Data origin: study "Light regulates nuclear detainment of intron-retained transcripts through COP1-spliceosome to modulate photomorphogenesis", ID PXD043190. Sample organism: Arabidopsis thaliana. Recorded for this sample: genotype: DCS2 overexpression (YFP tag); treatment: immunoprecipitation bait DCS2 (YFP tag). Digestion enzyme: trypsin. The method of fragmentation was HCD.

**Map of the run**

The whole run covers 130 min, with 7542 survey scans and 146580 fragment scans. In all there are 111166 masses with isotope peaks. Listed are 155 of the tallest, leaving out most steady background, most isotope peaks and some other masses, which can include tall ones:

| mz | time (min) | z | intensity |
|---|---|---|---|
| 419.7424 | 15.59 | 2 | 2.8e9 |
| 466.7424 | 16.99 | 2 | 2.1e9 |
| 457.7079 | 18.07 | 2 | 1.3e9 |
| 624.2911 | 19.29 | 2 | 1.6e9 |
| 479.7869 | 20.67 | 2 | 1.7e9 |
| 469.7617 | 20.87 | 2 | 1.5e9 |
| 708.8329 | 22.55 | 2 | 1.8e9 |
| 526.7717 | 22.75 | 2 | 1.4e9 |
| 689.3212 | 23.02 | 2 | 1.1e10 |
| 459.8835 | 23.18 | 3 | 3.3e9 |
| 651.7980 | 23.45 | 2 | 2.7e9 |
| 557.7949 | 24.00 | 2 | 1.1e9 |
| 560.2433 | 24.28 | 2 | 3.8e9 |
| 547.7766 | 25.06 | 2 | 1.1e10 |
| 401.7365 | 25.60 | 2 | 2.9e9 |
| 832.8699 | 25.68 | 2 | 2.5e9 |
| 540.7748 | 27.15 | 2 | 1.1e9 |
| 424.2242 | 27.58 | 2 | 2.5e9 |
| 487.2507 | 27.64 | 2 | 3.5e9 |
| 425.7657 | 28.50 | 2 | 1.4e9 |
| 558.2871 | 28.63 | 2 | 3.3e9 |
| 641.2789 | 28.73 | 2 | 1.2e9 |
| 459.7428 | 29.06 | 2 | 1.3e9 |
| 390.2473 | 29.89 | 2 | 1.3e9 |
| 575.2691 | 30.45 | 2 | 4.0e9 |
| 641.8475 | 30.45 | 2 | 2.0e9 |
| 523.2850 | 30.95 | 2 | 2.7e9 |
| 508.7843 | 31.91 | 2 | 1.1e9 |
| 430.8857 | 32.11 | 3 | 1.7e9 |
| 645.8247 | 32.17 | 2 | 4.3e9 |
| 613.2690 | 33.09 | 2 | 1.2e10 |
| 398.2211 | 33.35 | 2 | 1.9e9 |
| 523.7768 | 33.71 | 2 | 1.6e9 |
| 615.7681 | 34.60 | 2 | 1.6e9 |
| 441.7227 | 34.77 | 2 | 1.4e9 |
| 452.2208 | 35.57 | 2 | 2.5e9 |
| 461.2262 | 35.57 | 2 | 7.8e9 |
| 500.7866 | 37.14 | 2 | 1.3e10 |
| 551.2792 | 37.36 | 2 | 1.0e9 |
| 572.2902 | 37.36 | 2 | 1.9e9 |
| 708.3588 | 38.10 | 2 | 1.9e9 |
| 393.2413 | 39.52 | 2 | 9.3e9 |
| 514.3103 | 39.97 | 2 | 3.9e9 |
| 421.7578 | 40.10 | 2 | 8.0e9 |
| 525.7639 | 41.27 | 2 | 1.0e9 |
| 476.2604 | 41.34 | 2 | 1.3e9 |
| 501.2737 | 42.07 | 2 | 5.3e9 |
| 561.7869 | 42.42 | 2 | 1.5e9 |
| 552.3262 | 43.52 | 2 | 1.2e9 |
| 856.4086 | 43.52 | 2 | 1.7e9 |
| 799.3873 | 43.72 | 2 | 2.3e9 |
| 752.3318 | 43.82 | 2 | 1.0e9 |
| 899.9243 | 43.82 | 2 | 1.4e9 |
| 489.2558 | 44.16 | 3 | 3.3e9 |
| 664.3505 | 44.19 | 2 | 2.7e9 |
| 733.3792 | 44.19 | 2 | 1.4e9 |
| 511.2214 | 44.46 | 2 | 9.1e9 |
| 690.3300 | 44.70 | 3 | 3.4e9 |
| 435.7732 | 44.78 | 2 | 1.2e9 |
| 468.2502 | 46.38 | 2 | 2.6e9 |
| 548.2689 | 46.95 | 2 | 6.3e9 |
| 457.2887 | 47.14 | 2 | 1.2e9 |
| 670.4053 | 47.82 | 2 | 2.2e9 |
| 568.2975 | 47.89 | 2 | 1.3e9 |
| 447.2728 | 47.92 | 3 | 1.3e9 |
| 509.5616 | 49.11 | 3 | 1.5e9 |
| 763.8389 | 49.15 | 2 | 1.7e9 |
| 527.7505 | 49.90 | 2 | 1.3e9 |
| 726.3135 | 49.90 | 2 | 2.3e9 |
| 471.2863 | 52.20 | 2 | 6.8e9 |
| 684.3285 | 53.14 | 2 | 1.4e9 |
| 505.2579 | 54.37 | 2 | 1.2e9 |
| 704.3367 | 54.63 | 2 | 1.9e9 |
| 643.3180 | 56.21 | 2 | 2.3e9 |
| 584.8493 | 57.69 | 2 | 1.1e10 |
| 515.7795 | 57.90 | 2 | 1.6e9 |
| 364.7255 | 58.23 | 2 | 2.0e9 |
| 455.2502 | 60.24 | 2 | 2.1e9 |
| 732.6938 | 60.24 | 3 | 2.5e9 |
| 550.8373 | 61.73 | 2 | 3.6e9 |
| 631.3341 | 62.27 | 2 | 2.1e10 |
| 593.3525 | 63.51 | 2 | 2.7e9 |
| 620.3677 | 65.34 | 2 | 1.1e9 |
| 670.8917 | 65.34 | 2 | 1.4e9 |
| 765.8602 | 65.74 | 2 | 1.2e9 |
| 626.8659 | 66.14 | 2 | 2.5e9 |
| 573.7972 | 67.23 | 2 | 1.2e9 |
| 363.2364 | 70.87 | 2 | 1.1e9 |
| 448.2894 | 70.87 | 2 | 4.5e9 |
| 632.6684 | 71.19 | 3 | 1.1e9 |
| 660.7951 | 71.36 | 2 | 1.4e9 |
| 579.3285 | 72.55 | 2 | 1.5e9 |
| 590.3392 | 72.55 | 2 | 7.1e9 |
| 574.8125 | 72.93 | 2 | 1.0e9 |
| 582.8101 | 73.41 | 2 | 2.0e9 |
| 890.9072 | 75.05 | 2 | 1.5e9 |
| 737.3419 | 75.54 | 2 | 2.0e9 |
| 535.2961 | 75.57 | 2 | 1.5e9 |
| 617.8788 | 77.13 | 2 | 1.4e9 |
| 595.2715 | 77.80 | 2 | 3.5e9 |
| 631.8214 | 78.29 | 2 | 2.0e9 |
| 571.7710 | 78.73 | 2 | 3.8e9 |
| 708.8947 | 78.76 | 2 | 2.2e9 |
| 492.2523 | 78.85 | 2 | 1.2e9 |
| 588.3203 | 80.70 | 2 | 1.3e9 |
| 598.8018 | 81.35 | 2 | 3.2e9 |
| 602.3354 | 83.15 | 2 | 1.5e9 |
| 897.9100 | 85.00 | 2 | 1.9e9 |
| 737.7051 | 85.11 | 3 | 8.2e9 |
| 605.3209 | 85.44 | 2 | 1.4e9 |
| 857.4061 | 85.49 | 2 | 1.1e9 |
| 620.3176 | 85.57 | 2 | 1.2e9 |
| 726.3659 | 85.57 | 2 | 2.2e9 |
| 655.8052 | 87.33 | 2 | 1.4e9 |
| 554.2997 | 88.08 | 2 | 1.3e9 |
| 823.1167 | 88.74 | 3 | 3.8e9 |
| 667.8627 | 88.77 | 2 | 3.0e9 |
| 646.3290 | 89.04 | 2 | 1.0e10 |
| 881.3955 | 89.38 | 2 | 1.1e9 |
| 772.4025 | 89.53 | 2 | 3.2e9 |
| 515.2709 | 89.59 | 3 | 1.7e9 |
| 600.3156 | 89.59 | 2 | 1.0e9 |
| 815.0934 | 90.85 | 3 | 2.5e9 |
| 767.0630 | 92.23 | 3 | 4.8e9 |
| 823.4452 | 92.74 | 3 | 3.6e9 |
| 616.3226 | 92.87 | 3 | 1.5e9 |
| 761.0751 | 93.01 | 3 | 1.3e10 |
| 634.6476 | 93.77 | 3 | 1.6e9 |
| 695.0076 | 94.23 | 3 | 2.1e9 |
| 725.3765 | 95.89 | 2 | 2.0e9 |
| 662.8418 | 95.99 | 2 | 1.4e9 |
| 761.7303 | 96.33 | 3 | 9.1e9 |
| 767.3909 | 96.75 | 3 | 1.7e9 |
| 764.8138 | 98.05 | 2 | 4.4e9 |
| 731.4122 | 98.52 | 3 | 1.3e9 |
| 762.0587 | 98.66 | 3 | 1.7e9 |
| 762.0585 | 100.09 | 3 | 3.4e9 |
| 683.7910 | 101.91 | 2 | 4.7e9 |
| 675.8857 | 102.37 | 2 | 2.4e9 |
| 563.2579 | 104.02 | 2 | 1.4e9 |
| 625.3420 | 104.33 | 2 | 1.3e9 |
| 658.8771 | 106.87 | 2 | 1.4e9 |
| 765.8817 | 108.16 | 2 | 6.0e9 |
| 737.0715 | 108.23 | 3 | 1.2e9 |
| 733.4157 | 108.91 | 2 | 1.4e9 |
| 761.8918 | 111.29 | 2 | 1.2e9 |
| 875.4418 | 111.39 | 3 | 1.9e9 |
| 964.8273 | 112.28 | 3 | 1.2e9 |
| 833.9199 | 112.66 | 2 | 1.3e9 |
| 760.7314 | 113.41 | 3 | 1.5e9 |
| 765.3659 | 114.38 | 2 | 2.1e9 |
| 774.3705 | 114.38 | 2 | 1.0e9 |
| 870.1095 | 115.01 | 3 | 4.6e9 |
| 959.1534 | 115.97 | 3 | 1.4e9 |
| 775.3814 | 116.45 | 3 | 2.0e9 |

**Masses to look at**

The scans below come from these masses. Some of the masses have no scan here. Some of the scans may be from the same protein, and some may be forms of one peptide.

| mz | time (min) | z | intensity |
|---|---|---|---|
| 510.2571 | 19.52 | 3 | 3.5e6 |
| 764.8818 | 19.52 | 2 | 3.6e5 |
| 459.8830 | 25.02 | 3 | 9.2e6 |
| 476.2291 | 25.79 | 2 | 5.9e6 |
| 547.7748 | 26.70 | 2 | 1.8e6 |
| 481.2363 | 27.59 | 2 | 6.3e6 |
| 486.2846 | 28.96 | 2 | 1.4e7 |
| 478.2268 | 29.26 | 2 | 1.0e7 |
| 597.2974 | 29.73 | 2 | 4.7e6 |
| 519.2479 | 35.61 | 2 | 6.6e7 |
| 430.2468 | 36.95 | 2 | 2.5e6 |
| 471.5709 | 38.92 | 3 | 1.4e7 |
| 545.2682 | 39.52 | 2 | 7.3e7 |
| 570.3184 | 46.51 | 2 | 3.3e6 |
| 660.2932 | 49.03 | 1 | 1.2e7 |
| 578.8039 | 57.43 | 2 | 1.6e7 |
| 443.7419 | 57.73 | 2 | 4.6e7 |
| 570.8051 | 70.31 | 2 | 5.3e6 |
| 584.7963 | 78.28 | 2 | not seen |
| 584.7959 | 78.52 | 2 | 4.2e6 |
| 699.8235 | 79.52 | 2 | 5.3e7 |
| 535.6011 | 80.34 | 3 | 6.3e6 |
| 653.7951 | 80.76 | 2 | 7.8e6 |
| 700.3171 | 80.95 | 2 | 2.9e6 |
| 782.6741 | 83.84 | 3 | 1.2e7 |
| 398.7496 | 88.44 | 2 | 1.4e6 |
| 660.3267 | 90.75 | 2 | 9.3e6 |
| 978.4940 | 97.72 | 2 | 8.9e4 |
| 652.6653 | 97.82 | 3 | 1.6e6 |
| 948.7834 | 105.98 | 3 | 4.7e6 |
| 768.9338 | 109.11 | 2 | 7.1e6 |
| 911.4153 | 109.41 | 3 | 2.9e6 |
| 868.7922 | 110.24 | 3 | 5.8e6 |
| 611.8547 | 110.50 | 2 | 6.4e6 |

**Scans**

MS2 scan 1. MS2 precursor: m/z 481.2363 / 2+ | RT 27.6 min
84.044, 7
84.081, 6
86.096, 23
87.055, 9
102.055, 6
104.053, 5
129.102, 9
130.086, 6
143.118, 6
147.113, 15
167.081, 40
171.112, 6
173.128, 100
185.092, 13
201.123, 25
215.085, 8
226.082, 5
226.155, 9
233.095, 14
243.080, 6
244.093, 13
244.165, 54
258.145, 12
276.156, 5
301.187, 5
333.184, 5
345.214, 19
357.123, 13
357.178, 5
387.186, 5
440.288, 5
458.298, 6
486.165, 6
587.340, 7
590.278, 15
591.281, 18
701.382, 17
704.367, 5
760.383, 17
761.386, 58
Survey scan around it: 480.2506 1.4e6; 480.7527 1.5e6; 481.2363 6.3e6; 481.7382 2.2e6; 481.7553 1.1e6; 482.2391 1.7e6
Explained peaks: 244.165 y2; 86.096 immonium L/I; 345.214 y3; 701.382 y6; 147.113 y1; 233.095 a2; 357.123 b3-H2O; 87.055 immonium N; 129.102 y1-H2O; 226.155 y2-H2O; 587.340 y5; 84.044 immonium E-H2O; 84.081 immonium K-NH3; 486.165 b4-H2O; 102.055 a1; 458.298 y4; 130.086 y1-NH3; 243.080 b2-H2O; 440.288 y4-H2O; 357.178 internal NEL; 104.053 immonium M
Shortlist:
- EMNELTPK | 0.99
From: Histone deacetylase 14, chloroplastic (HDA14, Q941D6)

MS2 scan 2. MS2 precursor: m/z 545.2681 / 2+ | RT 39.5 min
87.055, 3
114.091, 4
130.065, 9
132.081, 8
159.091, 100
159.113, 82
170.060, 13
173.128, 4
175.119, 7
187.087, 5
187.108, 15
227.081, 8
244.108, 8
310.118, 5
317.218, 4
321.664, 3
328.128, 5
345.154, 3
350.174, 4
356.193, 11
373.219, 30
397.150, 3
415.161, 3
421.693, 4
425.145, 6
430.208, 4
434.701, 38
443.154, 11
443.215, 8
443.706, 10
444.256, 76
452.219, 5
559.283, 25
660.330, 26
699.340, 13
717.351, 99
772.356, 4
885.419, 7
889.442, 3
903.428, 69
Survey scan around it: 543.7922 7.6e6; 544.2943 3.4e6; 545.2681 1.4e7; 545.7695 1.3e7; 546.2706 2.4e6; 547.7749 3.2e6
Explained peaks: 159.091 immonium W; 717.351 y7; 159.113 a2; 444.256 y4; 903.428 y8; 373.219 y3; 660.330 y6; 559.283 y5; 187.108 b2; 699.340 y7-H2O; 356.193 y3-NH3; 443.706 y8-NH3++; 244.108 internal WG; 443.215 y8-H2O++; 175.119 y1; 885.419 y8-H2O; 452.219 y8++; 430.208 b4; 350.174 y7-H2O++; 345.154 internal WGT; 321.664 y6-H2O++
Shortlist:
- SVWGTDAPTR | 0.99
From: hypothetical protein (AT9943_LOCUS17567, A0A7G2F3G0)

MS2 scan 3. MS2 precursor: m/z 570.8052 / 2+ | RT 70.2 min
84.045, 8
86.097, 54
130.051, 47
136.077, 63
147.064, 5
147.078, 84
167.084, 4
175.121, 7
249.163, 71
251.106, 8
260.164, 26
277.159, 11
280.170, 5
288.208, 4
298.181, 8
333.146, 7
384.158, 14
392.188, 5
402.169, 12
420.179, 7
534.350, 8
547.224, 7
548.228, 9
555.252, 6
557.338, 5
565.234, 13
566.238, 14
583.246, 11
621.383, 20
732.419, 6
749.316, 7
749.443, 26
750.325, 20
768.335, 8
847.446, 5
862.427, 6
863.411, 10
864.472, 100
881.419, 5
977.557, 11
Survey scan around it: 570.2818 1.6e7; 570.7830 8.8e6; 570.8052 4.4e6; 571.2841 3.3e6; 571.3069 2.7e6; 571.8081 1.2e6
Explained peaks: 864.472 y7; 249.163 a2; 136.077 immonium Y; 86.097 immonium L/I; 749.443 y6; 621.383 y5; 977.557 y8; 277.159 b2; 84.045 immonium Q-NH3; 534.350 y4; 175.121 y1; 732.419 y6-NH3; 847.446 y7-NH3; 392.188 b3; 288.208 y2
Shortlist:
- YIDQSFVLR | 0.99
From: Serine/threonine protein phosphatase 2A 59 kDa regulatory subunit B' eta isoform (B'ETA, Q9LU89)

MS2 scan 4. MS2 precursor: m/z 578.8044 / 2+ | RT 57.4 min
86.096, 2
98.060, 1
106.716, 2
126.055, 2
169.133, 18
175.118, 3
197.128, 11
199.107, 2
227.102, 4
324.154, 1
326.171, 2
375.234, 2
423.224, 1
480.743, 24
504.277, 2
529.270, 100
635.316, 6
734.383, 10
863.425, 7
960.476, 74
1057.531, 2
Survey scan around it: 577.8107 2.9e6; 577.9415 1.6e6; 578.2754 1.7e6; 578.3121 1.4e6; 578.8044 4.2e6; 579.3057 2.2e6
Explained peaks: 529.270 y9++; 960.476 y8; 480.743 y8++; 169.133 a2; 197.128 b2; 734.383 y6; 863.425 y7; 635.316 y5; 227.102 internal PE; 175.118 y1; 375.234 y3; 1057.531 y9; 326.171 internal PEV; 504.277 y4; 199.107 internal PE-CO; 86.096 immonium L/I; 423.224 b4; 324.154 internal PPE
Shortlist:
- VPPEVMESIR | 0.99
From: hypothetical protein (AT9943_LOCUS17567, A0A7G2F3G0)

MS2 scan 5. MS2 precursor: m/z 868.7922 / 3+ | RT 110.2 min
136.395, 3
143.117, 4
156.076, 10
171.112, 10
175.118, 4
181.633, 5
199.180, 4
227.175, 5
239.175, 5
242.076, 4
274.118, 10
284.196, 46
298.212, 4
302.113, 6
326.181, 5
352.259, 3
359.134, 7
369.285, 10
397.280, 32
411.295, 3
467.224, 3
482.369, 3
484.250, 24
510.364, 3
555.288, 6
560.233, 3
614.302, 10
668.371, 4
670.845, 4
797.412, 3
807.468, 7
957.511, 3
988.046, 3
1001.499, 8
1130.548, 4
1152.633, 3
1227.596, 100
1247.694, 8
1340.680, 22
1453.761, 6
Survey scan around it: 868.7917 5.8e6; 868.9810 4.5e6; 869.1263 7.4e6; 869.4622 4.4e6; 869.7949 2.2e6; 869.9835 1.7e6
Explained peaks: 274.118 a2; 156.076 y1; 1247.694 y12; 359.134 b3; 807.468 y8; 302.113 b2; 326.181 y3; 988.046 y19++
Shortlist:
- DWGATVVNADLSKPETIPATLVGIH | 0.90
From: hypothetical protein (AT9943_LOCUS17567, A0A7G2F3G0)

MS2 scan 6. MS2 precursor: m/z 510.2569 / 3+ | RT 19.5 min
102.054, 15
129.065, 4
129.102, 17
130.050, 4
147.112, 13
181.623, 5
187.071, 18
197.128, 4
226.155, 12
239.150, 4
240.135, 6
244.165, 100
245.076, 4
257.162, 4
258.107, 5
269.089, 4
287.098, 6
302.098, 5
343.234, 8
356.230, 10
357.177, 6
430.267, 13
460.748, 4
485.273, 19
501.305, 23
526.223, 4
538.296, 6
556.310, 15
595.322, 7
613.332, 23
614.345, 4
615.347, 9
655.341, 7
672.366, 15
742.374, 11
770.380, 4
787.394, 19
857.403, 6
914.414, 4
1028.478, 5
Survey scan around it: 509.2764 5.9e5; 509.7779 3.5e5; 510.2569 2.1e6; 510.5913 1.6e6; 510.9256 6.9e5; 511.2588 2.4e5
Explained peaks: 244.165 y2; 501.305 y5; 613.332 b6; 485.273 b4; 787.394 y8; 187.071 internal GE; 129.102 y1-H2O; 556.310 b5; 672.366 y7; 102.054 immonium E; 430.267 y4; 147.112 y1; 226.155 y2-H2O; 742.374 b7; 356.230 b3; 615.347 y6; 343.234 y3; 655.341 y7-NH3; 595.322 b6-H2O; 357.177 internal QVE; 240.135 b2-NH3; 287.098 internal DGN; 857.403 b8; 538.296 b5-H2O; 302.098 internal GED; 1028.478 b10; 258.107 internal EAG; 239.150 b2-H2O; 245.076 internal ED; 197.128 internal VP; 257.162 b2; 914.414 b9; 129.065 internal AG
Shortlist:
- KQVEAGEDGNASVPK | 0.99
From: Ras-related protein RABA1b (RABA1B, Q39222)

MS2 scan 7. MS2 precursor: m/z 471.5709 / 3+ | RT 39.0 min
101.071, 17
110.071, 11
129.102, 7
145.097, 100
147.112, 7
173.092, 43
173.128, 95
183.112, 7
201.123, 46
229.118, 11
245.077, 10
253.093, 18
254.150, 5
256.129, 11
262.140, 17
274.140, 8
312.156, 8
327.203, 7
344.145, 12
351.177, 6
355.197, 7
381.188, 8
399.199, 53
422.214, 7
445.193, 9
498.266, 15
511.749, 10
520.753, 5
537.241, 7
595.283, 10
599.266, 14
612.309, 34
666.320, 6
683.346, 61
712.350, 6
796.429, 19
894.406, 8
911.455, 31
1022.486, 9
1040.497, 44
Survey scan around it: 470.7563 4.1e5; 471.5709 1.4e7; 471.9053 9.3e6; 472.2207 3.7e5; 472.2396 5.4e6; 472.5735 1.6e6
Explained peaks: 145.097 a2; 173.128 internal TV-CO; 683.346 y6; 399.199 y3; 201.123 internal TV; 1040.497 y9; 173.092 b2; 612.309 y5; 911.455 y8; 796.429 y7; 253.093 internal HD; 262.140 y2; 498.266 y4; 599.266 b6-H2O; 344.145 internal VED; 229.118 internal VE; 110.071 immonium H; 256.129 b3-H2O; 511.749 y9-H2O++; 245.077 internal ED; 595.283 y5-NH3; 1022.486 y9-H2O; 445.193 internal TVED; 274.140 b3; 381.188 y3-H2O; 129.102 y1-H2O; 422.214 internal ANVH; 355.197 b4-H2O; 147.112 y1; 183.112 internal TV-H2O; 712.350 b7-H2O; 666.320 y6-NH3; 351.177 internal NVH; 520.753 y9++
Shortlist:
- TATVEDIANVHDK | 0.99
From: Histone deacetylase 14, chloroplastic (HDA14, Q941D6)

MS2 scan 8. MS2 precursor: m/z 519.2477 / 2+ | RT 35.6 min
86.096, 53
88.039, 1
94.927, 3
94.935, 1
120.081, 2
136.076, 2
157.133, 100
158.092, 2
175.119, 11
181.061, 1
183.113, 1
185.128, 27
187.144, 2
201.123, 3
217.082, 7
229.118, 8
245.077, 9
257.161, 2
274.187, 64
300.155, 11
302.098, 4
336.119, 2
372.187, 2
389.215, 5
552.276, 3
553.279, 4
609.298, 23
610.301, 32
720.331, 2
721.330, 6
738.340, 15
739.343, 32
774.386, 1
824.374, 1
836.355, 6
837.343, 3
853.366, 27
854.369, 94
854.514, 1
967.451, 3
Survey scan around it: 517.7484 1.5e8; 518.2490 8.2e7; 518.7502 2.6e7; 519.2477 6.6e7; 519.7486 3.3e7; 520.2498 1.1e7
Explained peaks: 157.133 a2; 274.187 y2; 86.096 immonium L/I; 853.366 y7; 185.128 b2; 609.298 y5; 738.340 y6; 300.155 b3; 175.119 y1; 245.077 internal DE; 229.118 internal LD; 217.082 internal DE-CO; 389.215 y3; 302.098 internal DEG; 552.276 y4; 201.123 internal LD-CO; 257.161 y2-NH3; 720.331 y6-H2O; 136.076 immonium Y; 158.092 y1-NH3; 372.187 y3-NH3; 336.119 internal GYD; 88.039 immonium D
Shortlist:
- ALDEGYDVR | 0.99
From: hypothetical protein (AT9943_LOCUS17567, A0A7G2F3G0)

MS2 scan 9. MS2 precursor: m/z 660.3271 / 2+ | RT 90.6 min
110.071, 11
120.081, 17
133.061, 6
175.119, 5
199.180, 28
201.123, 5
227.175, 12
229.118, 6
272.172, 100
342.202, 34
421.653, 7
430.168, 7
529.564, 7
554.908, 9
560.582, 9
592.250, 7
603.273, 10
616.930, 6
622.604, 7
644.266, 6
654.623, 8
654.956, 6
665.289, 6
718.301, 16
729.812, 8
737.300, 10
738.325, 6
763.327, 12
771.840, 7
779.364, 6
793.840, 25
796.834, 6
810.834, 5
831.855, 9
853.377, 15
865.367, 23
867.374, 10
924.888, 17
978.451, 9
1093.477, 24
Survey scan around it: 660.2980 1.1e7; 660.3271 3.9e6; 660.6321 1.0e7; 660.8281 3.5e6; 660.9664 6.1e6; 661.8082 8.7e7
Explained peaks: 272.172 y2; 342.202 b3; 199.180 a2; 1093.477 y9; 865.367 y7; 120.081 immonium F; 718.301 y6; 227.175 b2; 603.273 y5; 978.451 y8; 229.118 internal LD; 201.123 internal LD-CO; 175.119 y1
Shortlist:
- LLDLFDSEDPR | 0.99
From: Serine/threonine protein phosphatase 2A 59 kDa regulatory subunit B' eta isoform (B'ETA, Q9LU89) (or a close relative)

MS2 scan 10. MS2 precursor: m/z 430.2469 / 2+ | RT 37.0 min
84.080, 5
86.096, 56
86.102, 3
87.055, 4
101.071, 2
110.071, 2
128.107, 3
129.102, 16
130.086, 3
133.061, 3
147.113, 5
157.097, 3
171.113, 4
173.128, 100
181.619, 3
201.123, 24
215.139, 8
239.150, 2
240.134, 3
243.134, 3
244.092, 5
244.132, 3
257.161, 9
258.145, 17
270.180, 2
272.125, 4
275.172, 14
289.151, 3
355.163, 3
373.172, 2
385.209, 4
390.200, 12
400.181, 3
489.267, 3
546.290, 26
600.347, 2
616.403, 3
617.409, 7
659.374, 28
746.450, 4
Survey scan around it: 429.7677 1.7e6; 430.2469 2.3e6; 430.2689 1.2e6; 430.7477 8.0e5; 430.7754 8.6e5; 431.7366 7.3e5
Explained peaks: 173.128 a2; 86.096 immonium L/I; 659.374 y6; 546.290 y5; 201.123 b2; 258.145 y2-NH3; 129.102 y1-H2O; 275.172 y2; 390.200 y3; 257.161 y2-H2O; 244.092 internal DQ; 147.113 y1; 84.080 immonium K-NH3; 385.209 internal LGVD; 171.113 internal LG; 272.125 internal GVD; 489.267 y4; 157.097 internal GV; 130.086 y1-NH3; 400.181 internal GVDQ; 373.172 y3-NH3; 270.180 internal LGV; 101.071 immonium Q
Shortlist:
- SLLGVDQK | 0.99
From: hypothetical protein (AT9943_LOCUS17567, A0A7G2F3G0)

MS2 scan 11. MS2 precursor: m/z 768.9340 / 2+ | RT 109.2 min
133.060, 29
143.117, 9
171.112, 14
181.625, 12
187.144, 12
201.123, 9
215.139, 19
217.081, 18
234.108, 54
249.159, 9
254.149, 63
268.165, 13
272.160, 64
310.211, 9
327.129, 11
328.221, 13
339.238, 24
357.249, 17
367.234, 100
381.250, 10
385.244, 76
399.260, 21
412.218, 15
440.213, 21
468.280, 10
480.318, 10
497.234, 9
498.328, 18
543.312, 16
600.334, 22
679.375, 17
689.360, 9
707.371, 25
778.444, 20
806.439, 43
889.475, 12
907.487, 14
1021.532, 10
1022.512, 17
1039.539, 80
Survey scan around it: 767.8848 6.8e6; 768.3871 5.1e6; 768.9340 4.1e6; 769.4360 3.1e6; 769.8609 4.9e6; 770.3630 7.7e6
Explained peaks: 367.234 b4-H2O; 1039.539 y11; 385.244 b4; 272.160 b3; 254.149 b3-H2O; 234.108 y2; 806.439 b9-H2O; 133.060 y1; 600.334 y6; 440.213 internal PGDGI; 215.139 internal TL; 217.081 y2-NH3; 498.328 b5; 1022.512 y11-NH3; 357.249 a4; 543.312 y5; 171.112 b2; 268.165 internal IPG; 328.221 internal TLI; 187.144 internal TL-CO; 327.129 internal PGDG; 480.318 b5-H2O; 381.250 internal LIPG; 1021.532 y11-H2O; 310.211 internal PLV; 143.117 a2; 497.234 internal PGDGIG; 201.123 internal VT
Shortlist:
- AVTLIPGDGIGPLVTN | 0.99
From: hypothetical protein (AT9943_LOCUS17567, A0A7G2F3G0)

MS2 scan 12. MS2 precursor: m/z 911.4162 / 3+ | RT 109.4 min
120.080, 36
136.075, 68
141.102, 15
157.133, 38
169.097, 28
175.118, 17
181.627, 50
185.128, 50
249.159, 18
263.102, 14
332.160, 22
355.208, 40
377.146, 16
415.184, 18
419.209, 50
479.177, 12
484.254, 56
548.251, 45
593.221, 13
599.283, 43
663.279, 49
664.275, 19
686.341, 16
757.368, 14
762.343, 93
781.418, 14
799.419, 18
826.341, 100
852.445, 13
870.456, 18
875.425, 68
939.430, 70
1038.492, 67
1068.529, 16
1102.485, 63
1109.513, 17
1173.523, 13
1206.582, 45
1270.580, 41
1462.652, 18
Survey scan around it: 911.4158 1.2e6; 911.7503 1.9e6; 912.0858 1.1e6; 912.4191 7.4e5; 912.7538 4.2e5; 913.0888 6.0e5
Explained peaks: 826.341 y6; 762.343 y6-CH4SO; 939.430 y7; 875.425 y7-CH4SO; 136.075 immonium Y; 1038.492 y8-CH4SO; 1102.485 y8; 484.254 y4-CH4SO; 419.209 y3; 185.128 b2; 663.279 y5; 548.251 y4; 1206.582 y10-CH4SO; 1270.580 y10; 355.208 y3-CH4SO; 157.133 a2; 120.080 immonium F; 169.097 internal PA; 332.160 internal PAY; 870.456 b9; 415.184 internal LGED; 799.419 b8; 1462.652 b14; 175.118 y1; 686.341 b7; 377.146 internal FDN; 1068.529 b11-H2O; 141.102 internal PA-CO; 263.102 internal FD; 781.418 b8-H2O; 1173.523 y9; 852.445 b9-H2O; 479.177 internal SEFD
Shortlist:
- ALLGEDSLASEFDNPAYLYDEPM(ox)R | 0.99
From: Histone deacetylase 14, chloroplastic (HDA14, Q941D6)

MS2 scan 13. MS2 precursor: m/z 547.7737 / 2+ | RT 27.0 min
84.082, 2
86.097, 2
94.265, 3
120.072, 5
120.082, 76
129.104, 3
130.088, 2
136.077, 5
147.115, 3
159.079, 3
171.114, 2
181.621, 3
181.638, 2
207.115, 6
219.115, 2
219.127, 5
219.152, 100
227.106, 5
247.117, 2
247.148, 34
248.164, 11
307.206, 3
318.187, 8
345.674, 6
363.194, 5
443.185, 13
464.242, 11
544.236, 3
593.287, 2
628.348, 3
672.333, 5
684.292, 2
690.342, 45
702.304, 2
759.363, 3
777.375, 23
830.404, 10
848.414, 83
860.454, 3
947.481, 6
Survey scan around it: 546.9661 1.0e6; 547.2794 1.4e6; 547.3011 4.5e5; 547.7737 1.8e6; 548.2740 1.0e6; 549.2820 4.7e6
Explained peaks: 219.152 a2; 848.414 y8; 120.082 immonium F; 690.342 y6; 247.148 b2; 777.375 y7; 443.185 internal PETD; 248.164 y2; 464.242 y4; 830.404 y8-H2O; 318.187 b3; 947.481 y9; 345.674 y6++; 227.106 internal PE; 363.194 y3; 672.333 y6-H2O; 159.079 internal AS; 129.104 y1-H2O; 147.115 y1; 759.363 y7-H2O; 544.236 internal PETDT; 171.114 internal VA; 84.082 immonium K-NH3; 130.088 y1-NH3; 593.287 y5
Shortlist:
- FVASPETDTK | 0.90
From: Serine/threonine protein phosphatase 2A 59 kDa regulatory subunit B' eta isoform (B'ETA, Q9LU89)

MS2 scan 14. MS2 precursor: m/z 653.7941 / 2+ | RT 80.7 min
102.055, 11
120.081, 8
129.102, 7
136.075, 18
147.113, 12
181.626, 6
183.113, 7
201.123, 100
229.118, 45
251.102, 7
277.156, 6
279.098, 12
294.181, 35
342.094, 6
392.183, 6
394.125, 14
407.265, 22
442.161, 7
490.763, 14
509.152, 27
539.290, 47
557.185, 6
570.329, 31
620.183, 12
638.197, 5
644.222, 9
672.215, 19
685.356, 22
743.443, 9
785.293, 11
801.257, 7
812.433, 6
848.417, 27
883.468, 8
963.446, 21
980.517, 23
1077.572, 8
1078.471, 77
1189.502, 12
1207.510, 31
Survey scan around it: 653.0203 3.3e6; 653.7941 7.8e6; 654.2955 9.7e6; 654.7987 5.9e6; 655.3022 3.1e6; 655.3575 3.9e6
Explained peaks: 201.123 a2; 1078.471 y8; 229.118 b2; 294.181 y2; 570.329 y4; 1207.510 y9; 848.417 y6; 509.152 internal DDYD; 407.265 y3; 685.356 y5; 963.446 y7; 136.075 immonium Y; 394.125 internal DDY; 147.113 y1; 279.098 internal DY; 1189.502 y9-H2O; 102.055 immonium E; 120.081 immonium F; 129.102 y1-H2O; 442.161 internal YDY; 251.102 internal DY-CO; 277.156 y2-NH3; 392.183 internal DYL; 557.185 internal DYDY
Shortlist:
- VEDDYDYLFK | 0.99
From: Ras-related protein RABA1b (RABA1B, Q39222)

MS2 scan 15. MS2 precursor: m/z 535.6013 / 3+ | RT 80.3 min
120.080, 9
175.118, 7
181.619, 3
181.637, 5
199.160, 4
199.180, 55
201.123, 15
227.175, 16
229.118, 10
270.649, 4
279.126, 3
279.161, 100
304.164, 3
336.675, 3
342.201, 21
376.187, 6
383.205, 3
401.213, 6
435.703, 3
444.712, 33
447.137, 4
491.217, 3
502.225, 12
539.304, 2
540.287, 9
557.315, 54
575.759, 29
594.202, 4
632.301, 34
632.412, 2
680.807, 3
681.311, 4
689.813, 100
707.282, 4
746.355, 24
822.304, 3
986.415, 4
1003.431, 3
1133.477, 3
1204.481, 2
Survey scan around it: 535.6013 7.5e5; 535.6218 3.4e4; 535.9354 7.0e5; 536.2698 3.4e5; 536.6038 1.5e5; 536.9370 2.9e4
Relative to scan 9, this peptide measures about 285.14 Da heavier. Recurring here: that scan's b2, b3 and y1. Shifted by that mass: scan 9's y2 to 557.315 (y4 here).
Explained peaks: 689.813 y11++; 279.161 y4++; 199.180 a2; 557.315 y4; 632.301 y10++; 444.712 y7++; 575.759 y9++; 746.355 y12++; 342.201 b3; 227.175 b2; 201.123 internal LD-CO; 502.225 y8++; 229.118 internal LD; 540.287 y4-NH3; 120.080 immonium F; 175.118 y1; 376.187 internal DLF; 270.649 y4-NH3++; 986.415 y8-NH3; 681.311 y11-H2O++ isotope; 447.137 internal DSED; 383.205 internal PRE; 336.675 y5++; 491.217 internal DLFD; 435.703 y7-H2O++; 1133.477 y9-NH3; 680.807 y11-H2O++; 304.164 y2; 539.304 y4-H2O
Shortlist:
- LLDLFDSEDPRER | 0.99
From: Serine/threonine protein phosphatase 2A 59 kDa regulatory subunit B' eta isoform (B'ETA, Q9LU89) (or a close relative)

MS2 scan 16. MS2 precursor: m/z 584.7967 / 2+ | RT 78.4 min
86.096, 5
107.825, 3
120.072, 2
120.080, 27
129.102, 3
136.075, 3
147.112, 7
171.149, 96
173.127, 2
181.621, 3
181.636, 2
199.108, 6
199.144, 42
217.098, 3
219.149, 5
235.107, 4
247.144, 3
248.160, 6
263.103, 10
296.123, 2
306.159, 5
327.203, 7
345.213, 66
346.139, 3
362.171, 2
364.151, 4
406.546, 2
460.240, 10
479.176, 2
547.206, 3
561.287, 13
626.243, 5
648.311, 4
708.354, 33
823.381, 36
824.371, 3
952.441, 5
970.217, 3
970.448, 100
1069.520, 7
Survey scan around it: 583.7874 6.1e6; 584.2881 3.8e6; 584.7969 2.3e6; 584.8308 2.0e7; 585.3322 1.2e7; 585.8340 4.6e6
Explained peaks: 970.448 y8; 171.149 a2; 345.213 y3; 199.144 b2; 823.381 y7; 708.354 y6; 120.080 immonium F; 561.287 y5; 263.103 internal FD; 460.240 y4; 1069.520 y9; 147.112 y1; 327.203 y3-H2O; 248.160 y2; 199.108 internal PT; 219.149 internal VF-CO; 952.441 y8-H2O; 235.107 internal FD-CO; 364.151 internal DFT; 346.139 internal DFT-H2O; 129.102 y1-H2O; 247.144 internal VF; 479.176 internal DFTD; 362.171 internal VFD
Shortlist:
- VVFDFTDPTK | 0.99
From: Serine/threonine protein phosphatase 2A 59 kDa regulatory subunit B' eta isoform (B'ETA, Q9LU89)

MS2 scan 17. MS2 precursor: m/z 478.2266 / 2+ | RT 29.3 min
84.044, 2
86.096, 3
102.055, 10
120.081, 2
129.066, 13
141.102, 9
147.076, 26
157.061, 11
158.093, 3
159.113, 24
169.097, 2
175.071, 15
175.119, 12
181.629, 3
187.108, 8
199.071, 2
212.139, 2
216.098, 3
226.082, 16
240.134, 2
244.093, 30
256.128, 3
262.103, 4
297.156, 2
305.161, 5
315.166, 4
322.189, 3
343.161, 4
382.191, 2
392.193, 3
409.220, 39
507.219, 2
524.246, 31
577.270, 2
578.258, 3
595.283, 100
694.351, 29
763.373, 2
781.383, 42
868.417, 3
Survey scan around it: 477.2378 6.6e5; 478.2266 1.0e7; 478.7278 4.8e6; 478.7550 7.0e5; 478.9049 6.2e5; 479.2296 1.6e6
Explained peaks: 595.283 y5; 781.383 y7; 409.220 y3; 524.246 y4; 244.093 b3-H2O; 694.351 y6; 147.076 a2; 159.113 internal SV-CO; 175.071 b2; 175.119 y1; 157.061 b2-H2O; 187.108 internal SV; 305.161 y2-NH3; 343.161 b4-H2O; 262.103 b3; 578.258 y5-NH3; 868.417 y8; 392.193 y3-NH3; 322.189 y2; 158.093 y1-NH3; 169.097 internal SV-H2O; 120.081 immonium F; 763.373 y7-H2O; 577.270 y5-H2O; 382.191 y7-H2O++; 507.219 y4-NH3
Shortlist:
- SSSVADSFR | 0.99
From: Histone deacetylase 14, chloroplastic (HDA14, Q941D6)

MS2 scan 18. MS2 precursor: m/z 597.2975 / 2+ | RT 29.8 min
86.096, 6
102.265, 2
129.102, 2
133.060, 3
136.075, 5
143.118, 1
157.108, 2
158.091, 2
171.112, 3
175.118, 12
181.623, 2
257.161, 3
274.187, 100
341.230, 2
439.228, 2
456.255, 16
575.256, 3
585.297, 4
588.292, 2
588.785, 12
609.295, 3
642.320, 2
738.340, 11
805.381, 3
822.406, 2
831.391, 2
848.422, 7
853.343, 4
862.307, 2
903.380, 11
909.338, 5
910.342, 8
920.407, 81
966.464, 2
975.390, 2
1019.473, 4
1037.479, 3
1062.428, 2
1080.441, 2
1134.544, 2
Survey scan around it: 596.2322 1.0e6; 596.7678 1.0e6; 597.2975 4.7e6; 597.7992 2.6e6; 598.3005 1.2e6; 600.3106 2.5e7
Compared with scan 8, this peptide measures about 156.10 Da heavier. Recurring here: scan 8's y1, y2, y5 and y6. Moved by the same mass: that scan's b2 to 341.230 (b3 here), b3 to 456.255 (b4 here).
Explained peaks: 274.187 y2; 920.407 b8; 456.255 b4; 588.785 parent-NH3++; 175.118 y1; 738.340 y6; 903.380 b8-NH3; 86.096 immonium L/I; 136.075 immonium Y; 585.297 b5; 1019.473 b9; 1037.479 y9; 609.295 y5; 257.161 y2-NH3; 805.381 b7; 158.091 y1-NH3; 157.108 y1-H2O; 341.230 b3; 439.228 b4-NH3; 588.292 parent-H2O++; 642.320 b6
Shortlist:
- RALDEGYDVR | 0.99
From: hypothetical protein (AT9943_LOCUS17567, A0A7G2F3G0)

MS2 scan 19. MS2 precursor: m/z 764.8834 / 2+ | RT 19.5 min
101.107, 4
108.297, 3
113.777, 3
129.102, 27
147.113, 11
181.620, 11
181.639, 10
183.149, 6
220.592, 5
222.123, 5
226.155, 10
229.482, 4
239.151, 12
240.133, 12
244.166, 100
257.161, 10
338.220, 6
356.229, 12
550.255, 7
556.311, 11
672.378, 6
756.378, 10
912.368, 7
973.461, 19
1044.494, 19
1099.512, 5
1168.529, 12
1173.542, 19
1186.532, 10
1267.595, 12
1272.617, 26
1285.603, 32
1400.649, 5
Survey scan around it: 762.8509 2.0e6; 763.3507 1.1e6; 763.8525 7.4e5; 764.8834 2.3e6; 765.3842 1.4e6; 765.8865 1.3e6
The same neutral mass as scan 6, at another charge and at about the same time. The peaks in common include that scan's b2, b3, b5, y1 and y2.
Explained peaks: 244.166 y2; 1285.603 b13; 129.102 y1-H2O; 1272.617 y13; 1173.542 y12; 973.461 y10; 1044.494 y11; 239.151 b2-H2O; 356.229 b3; 1168.529 b12-H2O; 1267.595 b13-H2O; 240.133 b2-NH3; 556.311 b5; 147.113 y1; 1186.532 b12; 756.378 parent-NH3++; 226.155 y2-H2O; 257.161 b2; 550.255 b11++; 338.220 b3-H2O; 1400.649 y14; 1099.512 b11; 101.107 a1
Shortlist:
- KQVEAGEDGNASVPK | 0.99
From: Ras-related protein RABA1b (RABA1B, Q39222)

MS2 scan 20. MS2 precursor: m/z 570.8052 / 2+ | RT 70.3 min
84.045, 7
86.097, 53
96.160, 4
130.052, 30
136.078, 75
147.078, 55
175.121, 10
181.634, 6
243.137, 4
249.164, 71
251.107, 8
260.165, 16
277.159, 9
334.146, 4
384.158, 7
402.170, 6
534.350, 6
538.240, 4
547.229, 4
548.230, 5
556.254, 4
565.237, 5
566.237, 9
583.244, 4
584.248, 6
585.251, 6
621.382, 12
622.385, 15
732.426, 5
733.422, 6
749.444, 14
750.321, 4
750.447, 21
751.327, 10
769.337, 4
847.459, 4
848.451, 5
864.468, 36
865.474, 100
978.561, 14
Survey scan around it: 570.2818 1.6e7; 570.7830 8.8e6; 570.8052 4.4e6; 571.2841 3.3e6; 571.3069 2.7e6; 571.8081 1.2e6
The same precursor as scan 3 and at about the same time. The peaks in common include scan 3's b2, y1, y4, y5, y6 and y7.
Explained peaks: 136.078 immonium Y; 249.164 a2; 86.097 immonium L/I; 864.468 y7; 749.444 y6; 621.382 y5; 175.121 y1; 277.159 b2; 84.045 immonium Q-NH3; 534.350 y4; 732.426 y6-NH3
Shortlist:
- YIDQSFVLR | 0.99
From: Serine/threonine protein phosphatase 2A 59 kDa regulatory subunit B' eta isoform (B'ETA, Q9LU89)

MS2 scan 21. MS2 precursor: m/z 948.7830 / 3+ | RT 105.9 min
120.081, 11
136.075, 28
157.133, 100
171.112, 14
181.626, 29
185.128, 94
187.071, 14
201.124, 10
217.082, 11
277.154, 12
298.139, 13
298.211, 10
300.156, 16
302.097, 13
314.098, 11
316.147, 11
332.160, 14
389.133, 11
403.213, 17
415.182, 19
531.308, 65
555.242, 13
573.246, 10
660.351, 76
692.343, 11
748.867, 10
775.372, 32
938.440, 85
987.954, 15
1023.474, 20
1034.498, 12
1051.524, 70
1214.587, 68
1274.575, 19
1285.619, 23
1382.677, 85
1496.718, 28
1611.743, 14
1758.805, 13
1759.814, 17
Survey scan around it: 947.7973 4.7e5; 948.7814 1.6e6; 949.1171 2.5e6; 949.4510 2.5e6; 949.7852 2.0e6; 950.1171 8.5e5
Compared with scan 12, the neutral mass is about 112.10 Da heavier. Shared peaks include that scan's b2. Moved by the same mass: that scan's y3 to 531.308 (y4 here), y4 to 660.351 (y5 here), y5 to 775.372 (y6 here), y6 to 938.440 (y7 here), y7 to 1051.524 (y8 here).
Explained peaks: 157.133 a2; 185.128 b2; 938.440 y7; 1382.677 y11; 660.351 y5; 1051.524 y8; 1214.587 y9; 531.308 y4; 775.372 y6; 136.075 immonium Y; 1496.718 y12; 1285.619 y10; 1023.474 y17++; 415.182 internal LGED; 1759.814 y14 isotope; 300.156 internal LGE; 987.954 y16++; 187.071 internal GE; 171.112 internal LG; 1611.743 y13; 332.160 internal PAY; 302.097 internal GED; 298.139 internal DSL-H2O; 555.242 internal YLYD; 1758.805 y14; 277.154 internal YL; 1034.498 y8-NH3; 120.081 immonium F; 217.082 internal SE; 389.133 internal GEDS; 316.147 internal DSL; 748.867 y12++; 298.211 b3; 201.124 internal SL
Shortlist:
- ALLGEDSLASEFDNPAYLYDEPMRK | 0.99
From: Histone deacetylase 14, chloroplastic (HDA14, Q941D6)

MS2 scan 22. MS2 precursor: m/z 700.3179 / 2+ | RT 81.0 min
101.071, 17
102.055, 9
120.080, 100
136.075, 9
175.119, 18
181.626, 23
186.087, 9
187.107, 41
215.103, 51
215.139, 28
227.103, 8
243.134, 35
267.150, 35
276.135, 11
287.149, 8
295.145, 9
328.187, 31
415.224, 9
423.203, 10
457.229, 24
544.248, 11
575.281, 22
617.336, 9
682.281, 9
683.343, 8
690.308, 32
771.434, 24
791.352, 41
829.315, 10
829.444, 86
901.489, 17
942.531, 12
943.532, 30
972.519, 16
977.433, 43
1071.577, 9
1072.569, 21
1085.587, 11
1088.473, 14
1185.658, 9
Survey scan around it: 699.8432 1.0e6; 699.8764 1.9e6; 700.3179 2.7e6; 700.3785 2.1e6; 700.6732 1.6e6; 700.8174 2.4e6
Explained peaks: 120.080 immonium F; 977.433 y8; 791.352 y7; 267.150 a2; 690.308 y6; 575.281 y5; 175.119 y1; 101.071 immonium Q; 1088.473 y9-NH3; 544.248 y9-H2O++; 423.203 b3; 295.145 b2
Shortlist:
- FFQWTN(deam)DVADR | 0.99
From: hypothetical protein (AT9943_LOCUS17567, A0A7G2F3G0)

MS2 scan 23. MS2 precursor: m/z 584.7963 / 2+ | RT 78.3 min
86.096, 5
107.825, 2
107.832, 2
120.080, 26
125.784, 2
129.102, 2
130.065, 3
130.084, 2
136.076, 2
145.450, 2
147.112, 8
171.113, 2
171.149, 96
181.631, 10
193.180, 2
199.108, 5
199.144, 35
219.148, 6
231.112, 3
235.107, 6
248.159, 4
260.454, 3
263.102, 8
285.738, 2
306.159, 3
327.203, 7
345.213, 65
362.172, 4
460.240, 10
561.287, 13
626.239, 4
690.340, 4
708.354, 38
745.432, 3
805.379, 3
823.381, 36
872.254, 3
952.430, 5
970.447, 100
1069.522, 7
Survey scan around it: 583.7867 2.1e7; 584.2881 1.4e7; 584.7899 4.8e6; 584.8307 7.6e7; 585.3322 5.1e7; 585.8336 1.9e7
The same precursor as scan 16 and at about the same time. Recurring here: scan 16's y2, y3, y4, y5, y6, y7, y8 and y9.
Explained peaks: 970.447 y8; 171.149 a2; 345.213 y3; 708.354 y6; 823.381 y7; 199.144 b2; 120.080 immonium F; 561.287 y5; 460.240 y4; 147.112 y1; 263.102 internal FD; 1069.522 y9; 327.203 y3-H2O; 235.107 internal FD-CO; 199.108 internal PT; 952.430 y8-H2O; 690.340 y6-H2O; 362.172 internal VFD; 248.159 y2; 805.379 y7-H2O; 171.113 internal PT-CO; 129.102 y1-H2O; 130.084 y1-NH3
Shortlist:
- VVFDFTDPTK | 0.99
From: Serine/threonine protein phosphatase 2A 59 kDa regulatory subunit B' eta isoform (B'ETA, Q9LU89)

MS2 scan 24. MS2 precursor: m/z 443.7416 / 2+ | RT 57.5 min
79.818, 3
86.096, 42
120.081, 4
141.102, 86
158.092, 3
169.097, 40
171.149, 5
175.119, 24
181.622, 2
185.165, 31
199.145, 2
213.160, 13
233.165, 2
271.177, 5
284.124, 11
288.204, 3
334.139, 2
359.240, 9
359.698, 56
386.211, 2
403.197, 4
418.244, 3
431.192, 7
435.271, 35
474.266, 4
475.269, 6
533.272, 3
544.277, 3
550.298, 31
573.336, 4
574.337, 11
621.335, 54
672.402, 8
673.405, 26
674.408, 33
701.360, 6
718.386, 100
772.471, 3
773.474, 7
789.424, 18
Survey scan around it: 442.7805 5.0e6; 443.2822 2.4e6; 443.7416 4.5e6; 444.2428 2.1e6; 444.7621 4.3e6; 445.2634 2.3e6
Explained peaks: 718.386 y6; 141.102 a2; 359.698 y6++; 621.335 y5; 86.096 immonium L/I; 169.097 b2; 435.271 y3; 550.298 y4; 175.119 y1; 789.424 y7; 284.124 internal PAD; 431.192 internal PADF; 701.360 y6-NH3; 271.177 y2-NH3; 120.081 immonium F; 158.092 y1-NH3; 544.277 internal PADFL; 288.204 y2; 418.244 y3-NH3; 533.272 y4-NH3; 334.139 internal ADF; 386.211 y7-H2O++
Shortlist:
- PAPADFLR | 0.99
From: hypothetical protein (AT9943_LOCUS17567, A0A7G2F3G0)

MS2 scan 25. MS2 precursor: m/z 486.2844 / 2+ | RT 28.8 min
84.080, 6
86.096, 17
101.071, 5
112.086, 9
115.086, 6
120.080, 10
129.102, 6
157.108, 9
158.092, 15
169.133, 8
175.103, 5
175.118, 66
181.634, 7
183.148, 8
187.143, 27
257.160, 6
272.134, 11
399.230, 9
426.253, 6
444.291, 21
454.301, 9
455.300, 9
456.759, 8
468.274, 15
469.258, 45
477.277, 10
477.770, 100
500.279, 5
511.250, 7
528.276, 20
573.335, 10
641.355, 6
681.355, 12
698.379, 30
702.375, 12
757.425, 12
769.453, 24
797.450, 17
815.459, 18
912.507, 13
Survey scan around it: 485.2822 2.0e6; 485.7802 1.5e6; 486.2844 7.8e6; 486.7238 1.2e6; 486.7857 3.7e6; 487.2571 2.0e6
Explained peaks: 477.770 parent-NH3++; 175.118 y1; 698.379 b6; 769.453 a7; 444.291 y4; 528.276 b4; 815.459 y7; 797.450 b7; 86.096 immonium L/I; 158.092 y1-NH3; 681.355 b6-NH3; 702.375 y6; 477.277 parent-H2O++; 573.335 y5; 112.086 immonium R-NH3; 157.108 y1-H2O; 399.230 b3; 511.250 b4-NH3; 257.160 y2-NH3; 641.355 b5; 500.279 a4
Shortlist:
- RLEELGVR | 0.99
From: Serine/threonine protein phosphatase 2A 59 kDa regulatory subunit B' eta isoform (B'ETA, Q9LU89)

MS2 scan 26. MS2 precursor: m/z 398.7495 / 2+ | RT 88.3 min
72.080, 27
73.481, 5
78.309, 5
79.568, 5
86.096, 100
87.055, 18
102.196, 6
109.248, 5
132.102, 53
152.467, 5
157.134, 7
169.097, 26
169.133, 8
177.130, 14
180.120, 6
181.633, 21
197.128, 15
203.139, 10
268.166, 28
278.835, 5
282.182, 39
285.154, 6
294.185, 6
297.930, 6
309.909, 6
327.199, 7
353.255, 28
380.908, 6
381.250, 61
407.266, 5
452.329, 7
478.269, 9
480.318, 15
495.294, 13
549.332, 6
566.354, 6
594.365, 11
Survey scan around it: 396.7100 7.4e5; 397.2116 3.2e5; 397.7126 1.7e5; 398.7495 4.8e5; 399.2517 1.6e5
Explained peaks: 86.096 immonium L/I; 381.250 b4; 132.102 y1; 282.182 internal PAI; 353.255 a4; 268.166 b3; 72.080 immonium V; 169.097 internal PA; 87.055 immonium N; 480.318 b5; 197.128 b2; 495.294 internal PAIVN; 594.365 b6; 203.139 y2; 169.133 a2; 285.154 internal VNA
Shortlist:
- VPAIVNAL | 0.99
From: Histone deacetylase 14, chloroplastic (HDA14, Q941D6)

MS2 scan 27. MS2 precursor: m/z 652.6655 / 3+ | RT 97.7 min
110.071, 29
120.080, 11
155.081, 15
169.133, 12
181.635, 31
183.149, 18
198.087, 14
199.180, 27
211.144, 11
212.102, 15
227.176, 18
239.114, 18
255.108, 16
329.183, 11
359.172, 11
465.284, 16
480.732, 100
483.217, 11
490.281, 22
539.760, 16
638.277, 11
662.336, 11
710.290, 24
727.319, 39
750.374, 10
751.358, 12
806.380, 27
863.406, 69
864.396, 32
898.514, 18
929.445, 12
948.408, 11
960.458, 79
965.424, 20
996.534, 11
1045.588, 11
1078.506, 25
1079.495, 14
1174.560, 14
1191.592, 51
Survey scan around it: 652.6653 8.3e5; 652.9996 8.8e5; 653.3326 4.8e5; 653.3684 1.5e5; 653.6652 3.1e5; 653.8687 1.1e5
Explained peaks: 480.732 y10++; 960.458 y10; 863.406 y9; 806.380 y8; 490.281 y4; 212.102 internal PGG; 329.183 internal TLN; 996.534 b10; 662.336 y6
Shortlist:
- GEGTTLNLPLPGGSGDIAMR | 0.90
From: Histone deacetylase 14, chloroplastic (HDA14, Q941D6)

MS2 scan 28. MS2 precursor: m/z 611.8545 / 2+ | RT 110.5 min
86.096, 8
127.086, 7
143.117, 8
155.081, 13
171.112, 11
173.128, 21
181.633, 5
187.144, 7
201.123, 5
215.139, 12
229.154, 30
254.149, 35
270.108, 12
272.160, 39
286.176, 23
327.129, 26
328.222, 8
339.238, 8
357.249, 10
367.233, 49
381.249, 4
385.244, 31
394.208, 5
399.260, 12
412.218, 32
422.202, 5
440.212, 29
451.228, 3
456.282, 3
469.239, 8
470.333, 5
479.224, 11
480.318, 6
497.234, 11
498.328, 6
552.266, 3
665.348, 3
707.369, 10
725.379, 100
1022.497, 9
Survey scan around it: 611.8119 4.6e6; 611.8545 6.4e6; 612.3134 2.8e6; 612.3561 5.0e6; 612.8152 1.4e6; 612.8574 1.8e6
Compared with scan 11, this peptide measures about 314.16 Da lighter. The peaks in common include that scan's b2, b3, b4 and b5. Shifted by that mass: scan 11's y5 to 229.154 (y2 here), y6 to 286.176 (y3 here), y11 to 725.379 (y8 here).
Explained peaks: 725.379 y8; 367.233 b4-H2O; 272.160 b3; 254.149 b3-H2O; 385.244 b4; 229.154 y2; 440.212 internal PGDGI; 327.129 internal PGDG; 286.176 y3; 173.128 internal VT-CO; 155.081 internal PG; 399.260 y4; 215.139 internal TL; 270.108 internal PGD; 497.234 internal PGDGIG; 171.112 b2; 707.369 y8-H2O; 357.249 a4; 86.096 immonium L/I; 143.117 a2; 328.222 internal TLI; 187.144 internal TL-CO; 127.086 internal PG-CO; 480.318 b5-H2O; 498.328 b5; 201.123 internal VT; 470.333 a5; 381.249 y4-H2O; 456.282 y5
Shortlist:
- AVTLIPGDGIGPL | 0.99
From: hypothetical protein (AT9943_LOCUS17567, A0A7G2F3G0)

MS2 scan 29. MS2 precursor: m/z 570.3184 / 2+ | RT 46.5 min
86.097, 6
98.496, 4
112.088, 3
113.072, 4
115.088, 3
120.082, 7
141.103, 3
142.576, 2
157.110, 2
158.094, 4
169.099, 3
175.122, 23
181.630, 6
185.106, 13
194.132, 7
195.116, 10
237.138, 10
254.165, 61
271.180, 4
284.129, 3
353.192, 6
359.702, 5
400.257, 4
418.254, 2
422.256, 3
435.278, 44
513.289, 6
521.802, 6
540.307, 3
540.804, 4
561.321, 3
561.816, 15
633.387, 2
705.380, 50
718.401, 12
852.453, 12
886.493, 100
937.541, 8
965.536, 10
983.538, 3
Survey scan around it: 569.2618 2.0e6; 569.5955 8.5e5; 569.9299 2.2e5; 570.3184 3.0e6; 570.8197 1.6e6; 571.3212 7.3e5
Relative to scan 24, this peptide measures about 253.15 Da heavier. Shared peaks include scan 24's y1, y3, y6 and y6++. Shifted by that mass: that scan's b2 to 422.256 (b4 here).
Explained peaks: 886.493 y8; 254.165 b2; 705.380 b7; 435.278 y3; 175.122 y1; 561.816 parent-NH3++; 852.453 b8; 718.401 y6; 237.138 b2-NH3; 965.536 b9; 937.541 a9; 120.082 immonium F; 513.289 y9-NH3++; 521.802 y9++; 86.097 immonium L/I; 353.192 b7++; 359.702 y6++; 158.094 y1-NH3; 271.180 y2-NH3; 561.321 parent-H2O++; 141.103 internal PA-CO; 422.256 b4; 169.099 internal PA; 284.129 internal PAD; 112.088 immonium R-NH3; 418.254 y3-NH3; 157.110 y1-H2O
Shortlist:
- PRPAPADFLR | 0.99
From: hypothetical protein (AT9943_LOCUS17567, A0A7G2F3G0)

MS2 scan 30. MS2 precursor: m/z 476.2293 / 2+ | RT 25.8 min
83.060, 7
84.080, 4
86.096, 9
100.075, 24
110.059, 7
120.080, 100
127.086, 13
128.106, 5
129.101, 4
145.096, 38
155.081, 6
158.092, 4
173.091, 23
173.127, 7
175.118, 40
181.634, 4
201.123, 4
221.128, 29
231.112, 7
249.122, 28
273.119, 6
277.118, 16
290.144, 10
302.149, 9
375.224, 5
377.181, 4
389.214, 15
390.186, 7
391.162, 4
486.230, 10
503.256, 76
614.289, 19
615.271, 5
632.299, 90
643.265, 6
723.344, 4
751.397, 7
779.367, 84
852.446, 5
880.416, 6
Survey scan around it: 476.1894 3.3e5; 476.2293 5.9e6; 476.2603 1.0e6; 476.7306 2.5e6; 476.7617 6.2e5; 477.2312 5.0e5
Explained peaks: 120.080 immonium F; 632.299 y5; 779.367 y6; 503.256 y4; 175.118 y1; 145.096 a2; 221.128 internal TF-CO; 249.122 internal TF; 173.091 b2; 614.289 y5-H2O; 277.118 internal FE; 389.214 y3; 290.144 y2; 486.230 y4-NH3; 302.149 b3-H2O; 390.186 y6++; 231.112 internal TF-H2O; 155.081 b2-H2O; 273.119 y2-NH3; 880.416 y7; 615.271 y5-NH3; 391.162 internal FEN; 158.092 y1-NH3
Shortlist:
- ATFENVDR | 0.99
From: Ras-related protein RABA1b (RABA1B, Q39222)

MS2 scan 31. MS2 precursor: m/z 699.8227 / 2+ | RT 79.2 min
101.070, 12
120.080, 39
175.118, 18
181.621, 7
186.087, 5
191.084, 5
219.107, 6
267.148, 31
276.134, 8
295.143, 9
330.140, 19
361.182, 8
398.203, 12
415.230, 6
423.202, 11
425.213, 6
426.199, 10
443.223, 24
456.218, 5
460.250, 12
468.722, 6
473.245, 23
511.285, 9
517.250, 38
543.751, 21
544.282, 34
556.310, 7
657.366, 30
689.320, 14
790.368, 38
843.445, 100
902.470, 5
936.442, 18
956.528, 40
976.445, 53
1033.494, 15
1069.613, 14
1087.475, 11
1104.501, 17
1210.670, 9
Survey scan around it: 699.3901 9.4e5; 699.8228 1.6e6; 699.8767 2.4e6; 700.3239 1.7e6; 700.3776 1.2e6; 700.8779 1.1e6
Compared with scan 22, this peptide measures about 0.99 Da lighter. Recurring here: that scan's b2, b3 and y1. Moved by the same mass: scan 22's y6 to 689.320, y7 to 790.368, y8 to 976.445.
Explained peaks: 976.445 y8; 120.080 immonium F; 790.368 y7; 267.148 a2; 443.223 y4-NH3; 543.751 y9-H2O++; 175.118 y1; 1104.501 y9; 689.320 y6; 101.070 immonium Q; 460.250 y4; 1087.475 y9-NH3; 423.202 b3; 295.143 b2; 276.134 internal FQ; 361.182 y3
Shortlist:
- FFQWTNDVADR | 0.99
From: hypothetical protein (AT9943_LOCUS17567, A0A7G2F3G0)
Another precursor seems to contribute: SGGQLIWIAPSGGR/2 at m/z 699.88, with 330.140 b4; 473.245 y5; 544.282 y6; 556.310 b6; 657.366 y7; 843.445 y8; 956.528 y9; 1069.613 y10

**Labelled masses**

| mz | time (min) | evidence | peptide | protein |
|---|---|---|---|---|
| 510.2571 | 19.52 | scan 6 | KQVEAGEDGNASVPK | RABA1B |
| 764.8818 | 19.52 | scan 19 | KQVEAGEDGNASVPK | RABA1B |
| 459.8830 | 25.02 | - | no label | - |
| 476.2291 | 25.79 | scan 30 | ATFENVDR | RABA1B |
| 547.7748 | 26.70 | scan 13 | FVASPETDTK | B'ETA |
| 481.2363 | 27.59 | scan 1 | EMNELTPK | HDA14 |
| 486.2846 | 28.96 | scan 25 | RLEELGVR | B'ETA |
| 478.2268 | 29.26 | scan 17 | SSSVADSFR | HDA14 |
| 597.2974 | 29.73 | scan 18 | RALDEGYDVR | hypothetical protein (A0A7G2F3G0) |
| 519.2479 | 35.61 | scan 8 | ALDEGYDVR | hypothetical protein (A0A7G2F3G0) |
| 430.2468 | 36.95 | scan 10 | SLLGVDQK | hypothetical protein (A0A7G2F3G0) |
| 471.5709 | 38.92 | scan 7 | TATVEDIANVHDK | HDA14 |
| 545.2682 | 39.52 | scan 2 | SVWGTDAPTR | hypothetical protein (A0A7G2F3G0) |
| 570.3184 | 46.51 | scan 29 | PRPAPADFLR | hypothetical protein (A0A7G2F3G0) |
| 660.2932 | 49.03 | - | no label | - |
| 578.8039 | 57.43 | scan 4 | VPPEVMESIR | hypothetical protein (A0A7G2F3G0) |
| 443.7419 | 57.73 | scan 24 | PAPADFLR | hypothetical protein (A0A7G2F3G0) |
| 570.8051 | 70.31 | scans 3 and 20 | YIDQSFVLR | B'ETA |
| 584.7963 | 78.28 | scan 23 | VVFDFTDPTK | B'ETA |
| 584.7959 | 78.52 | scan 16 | VVFDFTDPTK | B'ETA |
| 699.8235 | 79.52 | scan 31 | FFQWTNDVADR | hypothetical protein (A0A7G2F3G0) |
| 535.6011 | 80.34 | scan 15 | LLDLFDSEDPRER | B'ETA (or a close relative) |
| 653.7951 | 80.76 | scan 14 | VEDDYDYLFK | RABA1B |
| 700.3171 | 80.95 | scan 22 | FFQWTN(deam)DVADR | hypothetical protein (A0A7G2F3G0) |
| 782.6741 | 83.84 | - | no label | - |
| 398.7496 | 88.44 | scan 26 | VPAIVNAL | HDA14 |
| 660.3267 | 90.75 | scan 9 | LLDLFDSEDPR | B'ETA (or a close relative) |
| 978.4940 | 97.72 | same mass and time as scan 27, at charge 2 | GEGTTLNLPLPGGSGDIAMR | HDA14 |
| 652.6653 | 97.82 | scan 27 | GEGTTLNLPLPGGSGDIAMR | HDA14 |
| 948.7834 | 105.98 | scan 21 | ALLGEDSLASEFDNPAYLYDEPMRK | HDA14 |
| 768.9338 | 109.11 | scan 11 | AVTLIPGDGIGPLVTN | hypothetical protein (A0A7G2F3G0) |
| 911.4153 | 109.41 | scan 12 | ALLGEDSLASEFDNPAYLYDEPM(ox)R | HDA14 |
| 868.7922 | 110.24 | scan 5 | DWGATVVNADLSKPETIPATLVGIH | hypothetical protein (A0A7G2F3G0) |
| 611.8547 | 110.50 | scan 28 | AVTLIPGDGIGPL | hypothetical protein (A0A7G2F3G0) |

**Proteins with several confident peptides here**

- Scans 1, 7, 12, 17, 21, 26 and 27: 7 peptides of Histone deacetylase 14, chloroplastic (HDA14, Q941D6). These scans cover residues 87-102, 116-128, 281-300 and 376-409 of its 423 residues.
- Scans 2, 4, 5, 8, 10, 11, 18, 22, 24, 28, 29 and 31: 11 peptides of hypothetical protein (AT9943_LOCUS17567, A0A7G2F3G0). These scans cover residues 39-54, 81-90, 455-464, 469-503, 599-608, 679-689 and 711-718 of its 752 residues.
- Scans 3, 9, 13, 15, 16, 20, 23 and 25: 6 peptides of Serine/threonine protein phosphatase 2A 59 kDa regulatory subunit B' eta isoform (B'ETA, Q9LU89). These scans cover residues 118-127, 212-221, 226-247 and 500-507 of its 510 residues. 2 of the peptides could also come from a close relative.
- Scans 6, 14, 19 and 30: 3 peptides of Ras-related protein RABA1b (RABA1B, Q39222). These scans cover residues 6-15, 99-106 and 181-195 of its 216 residues.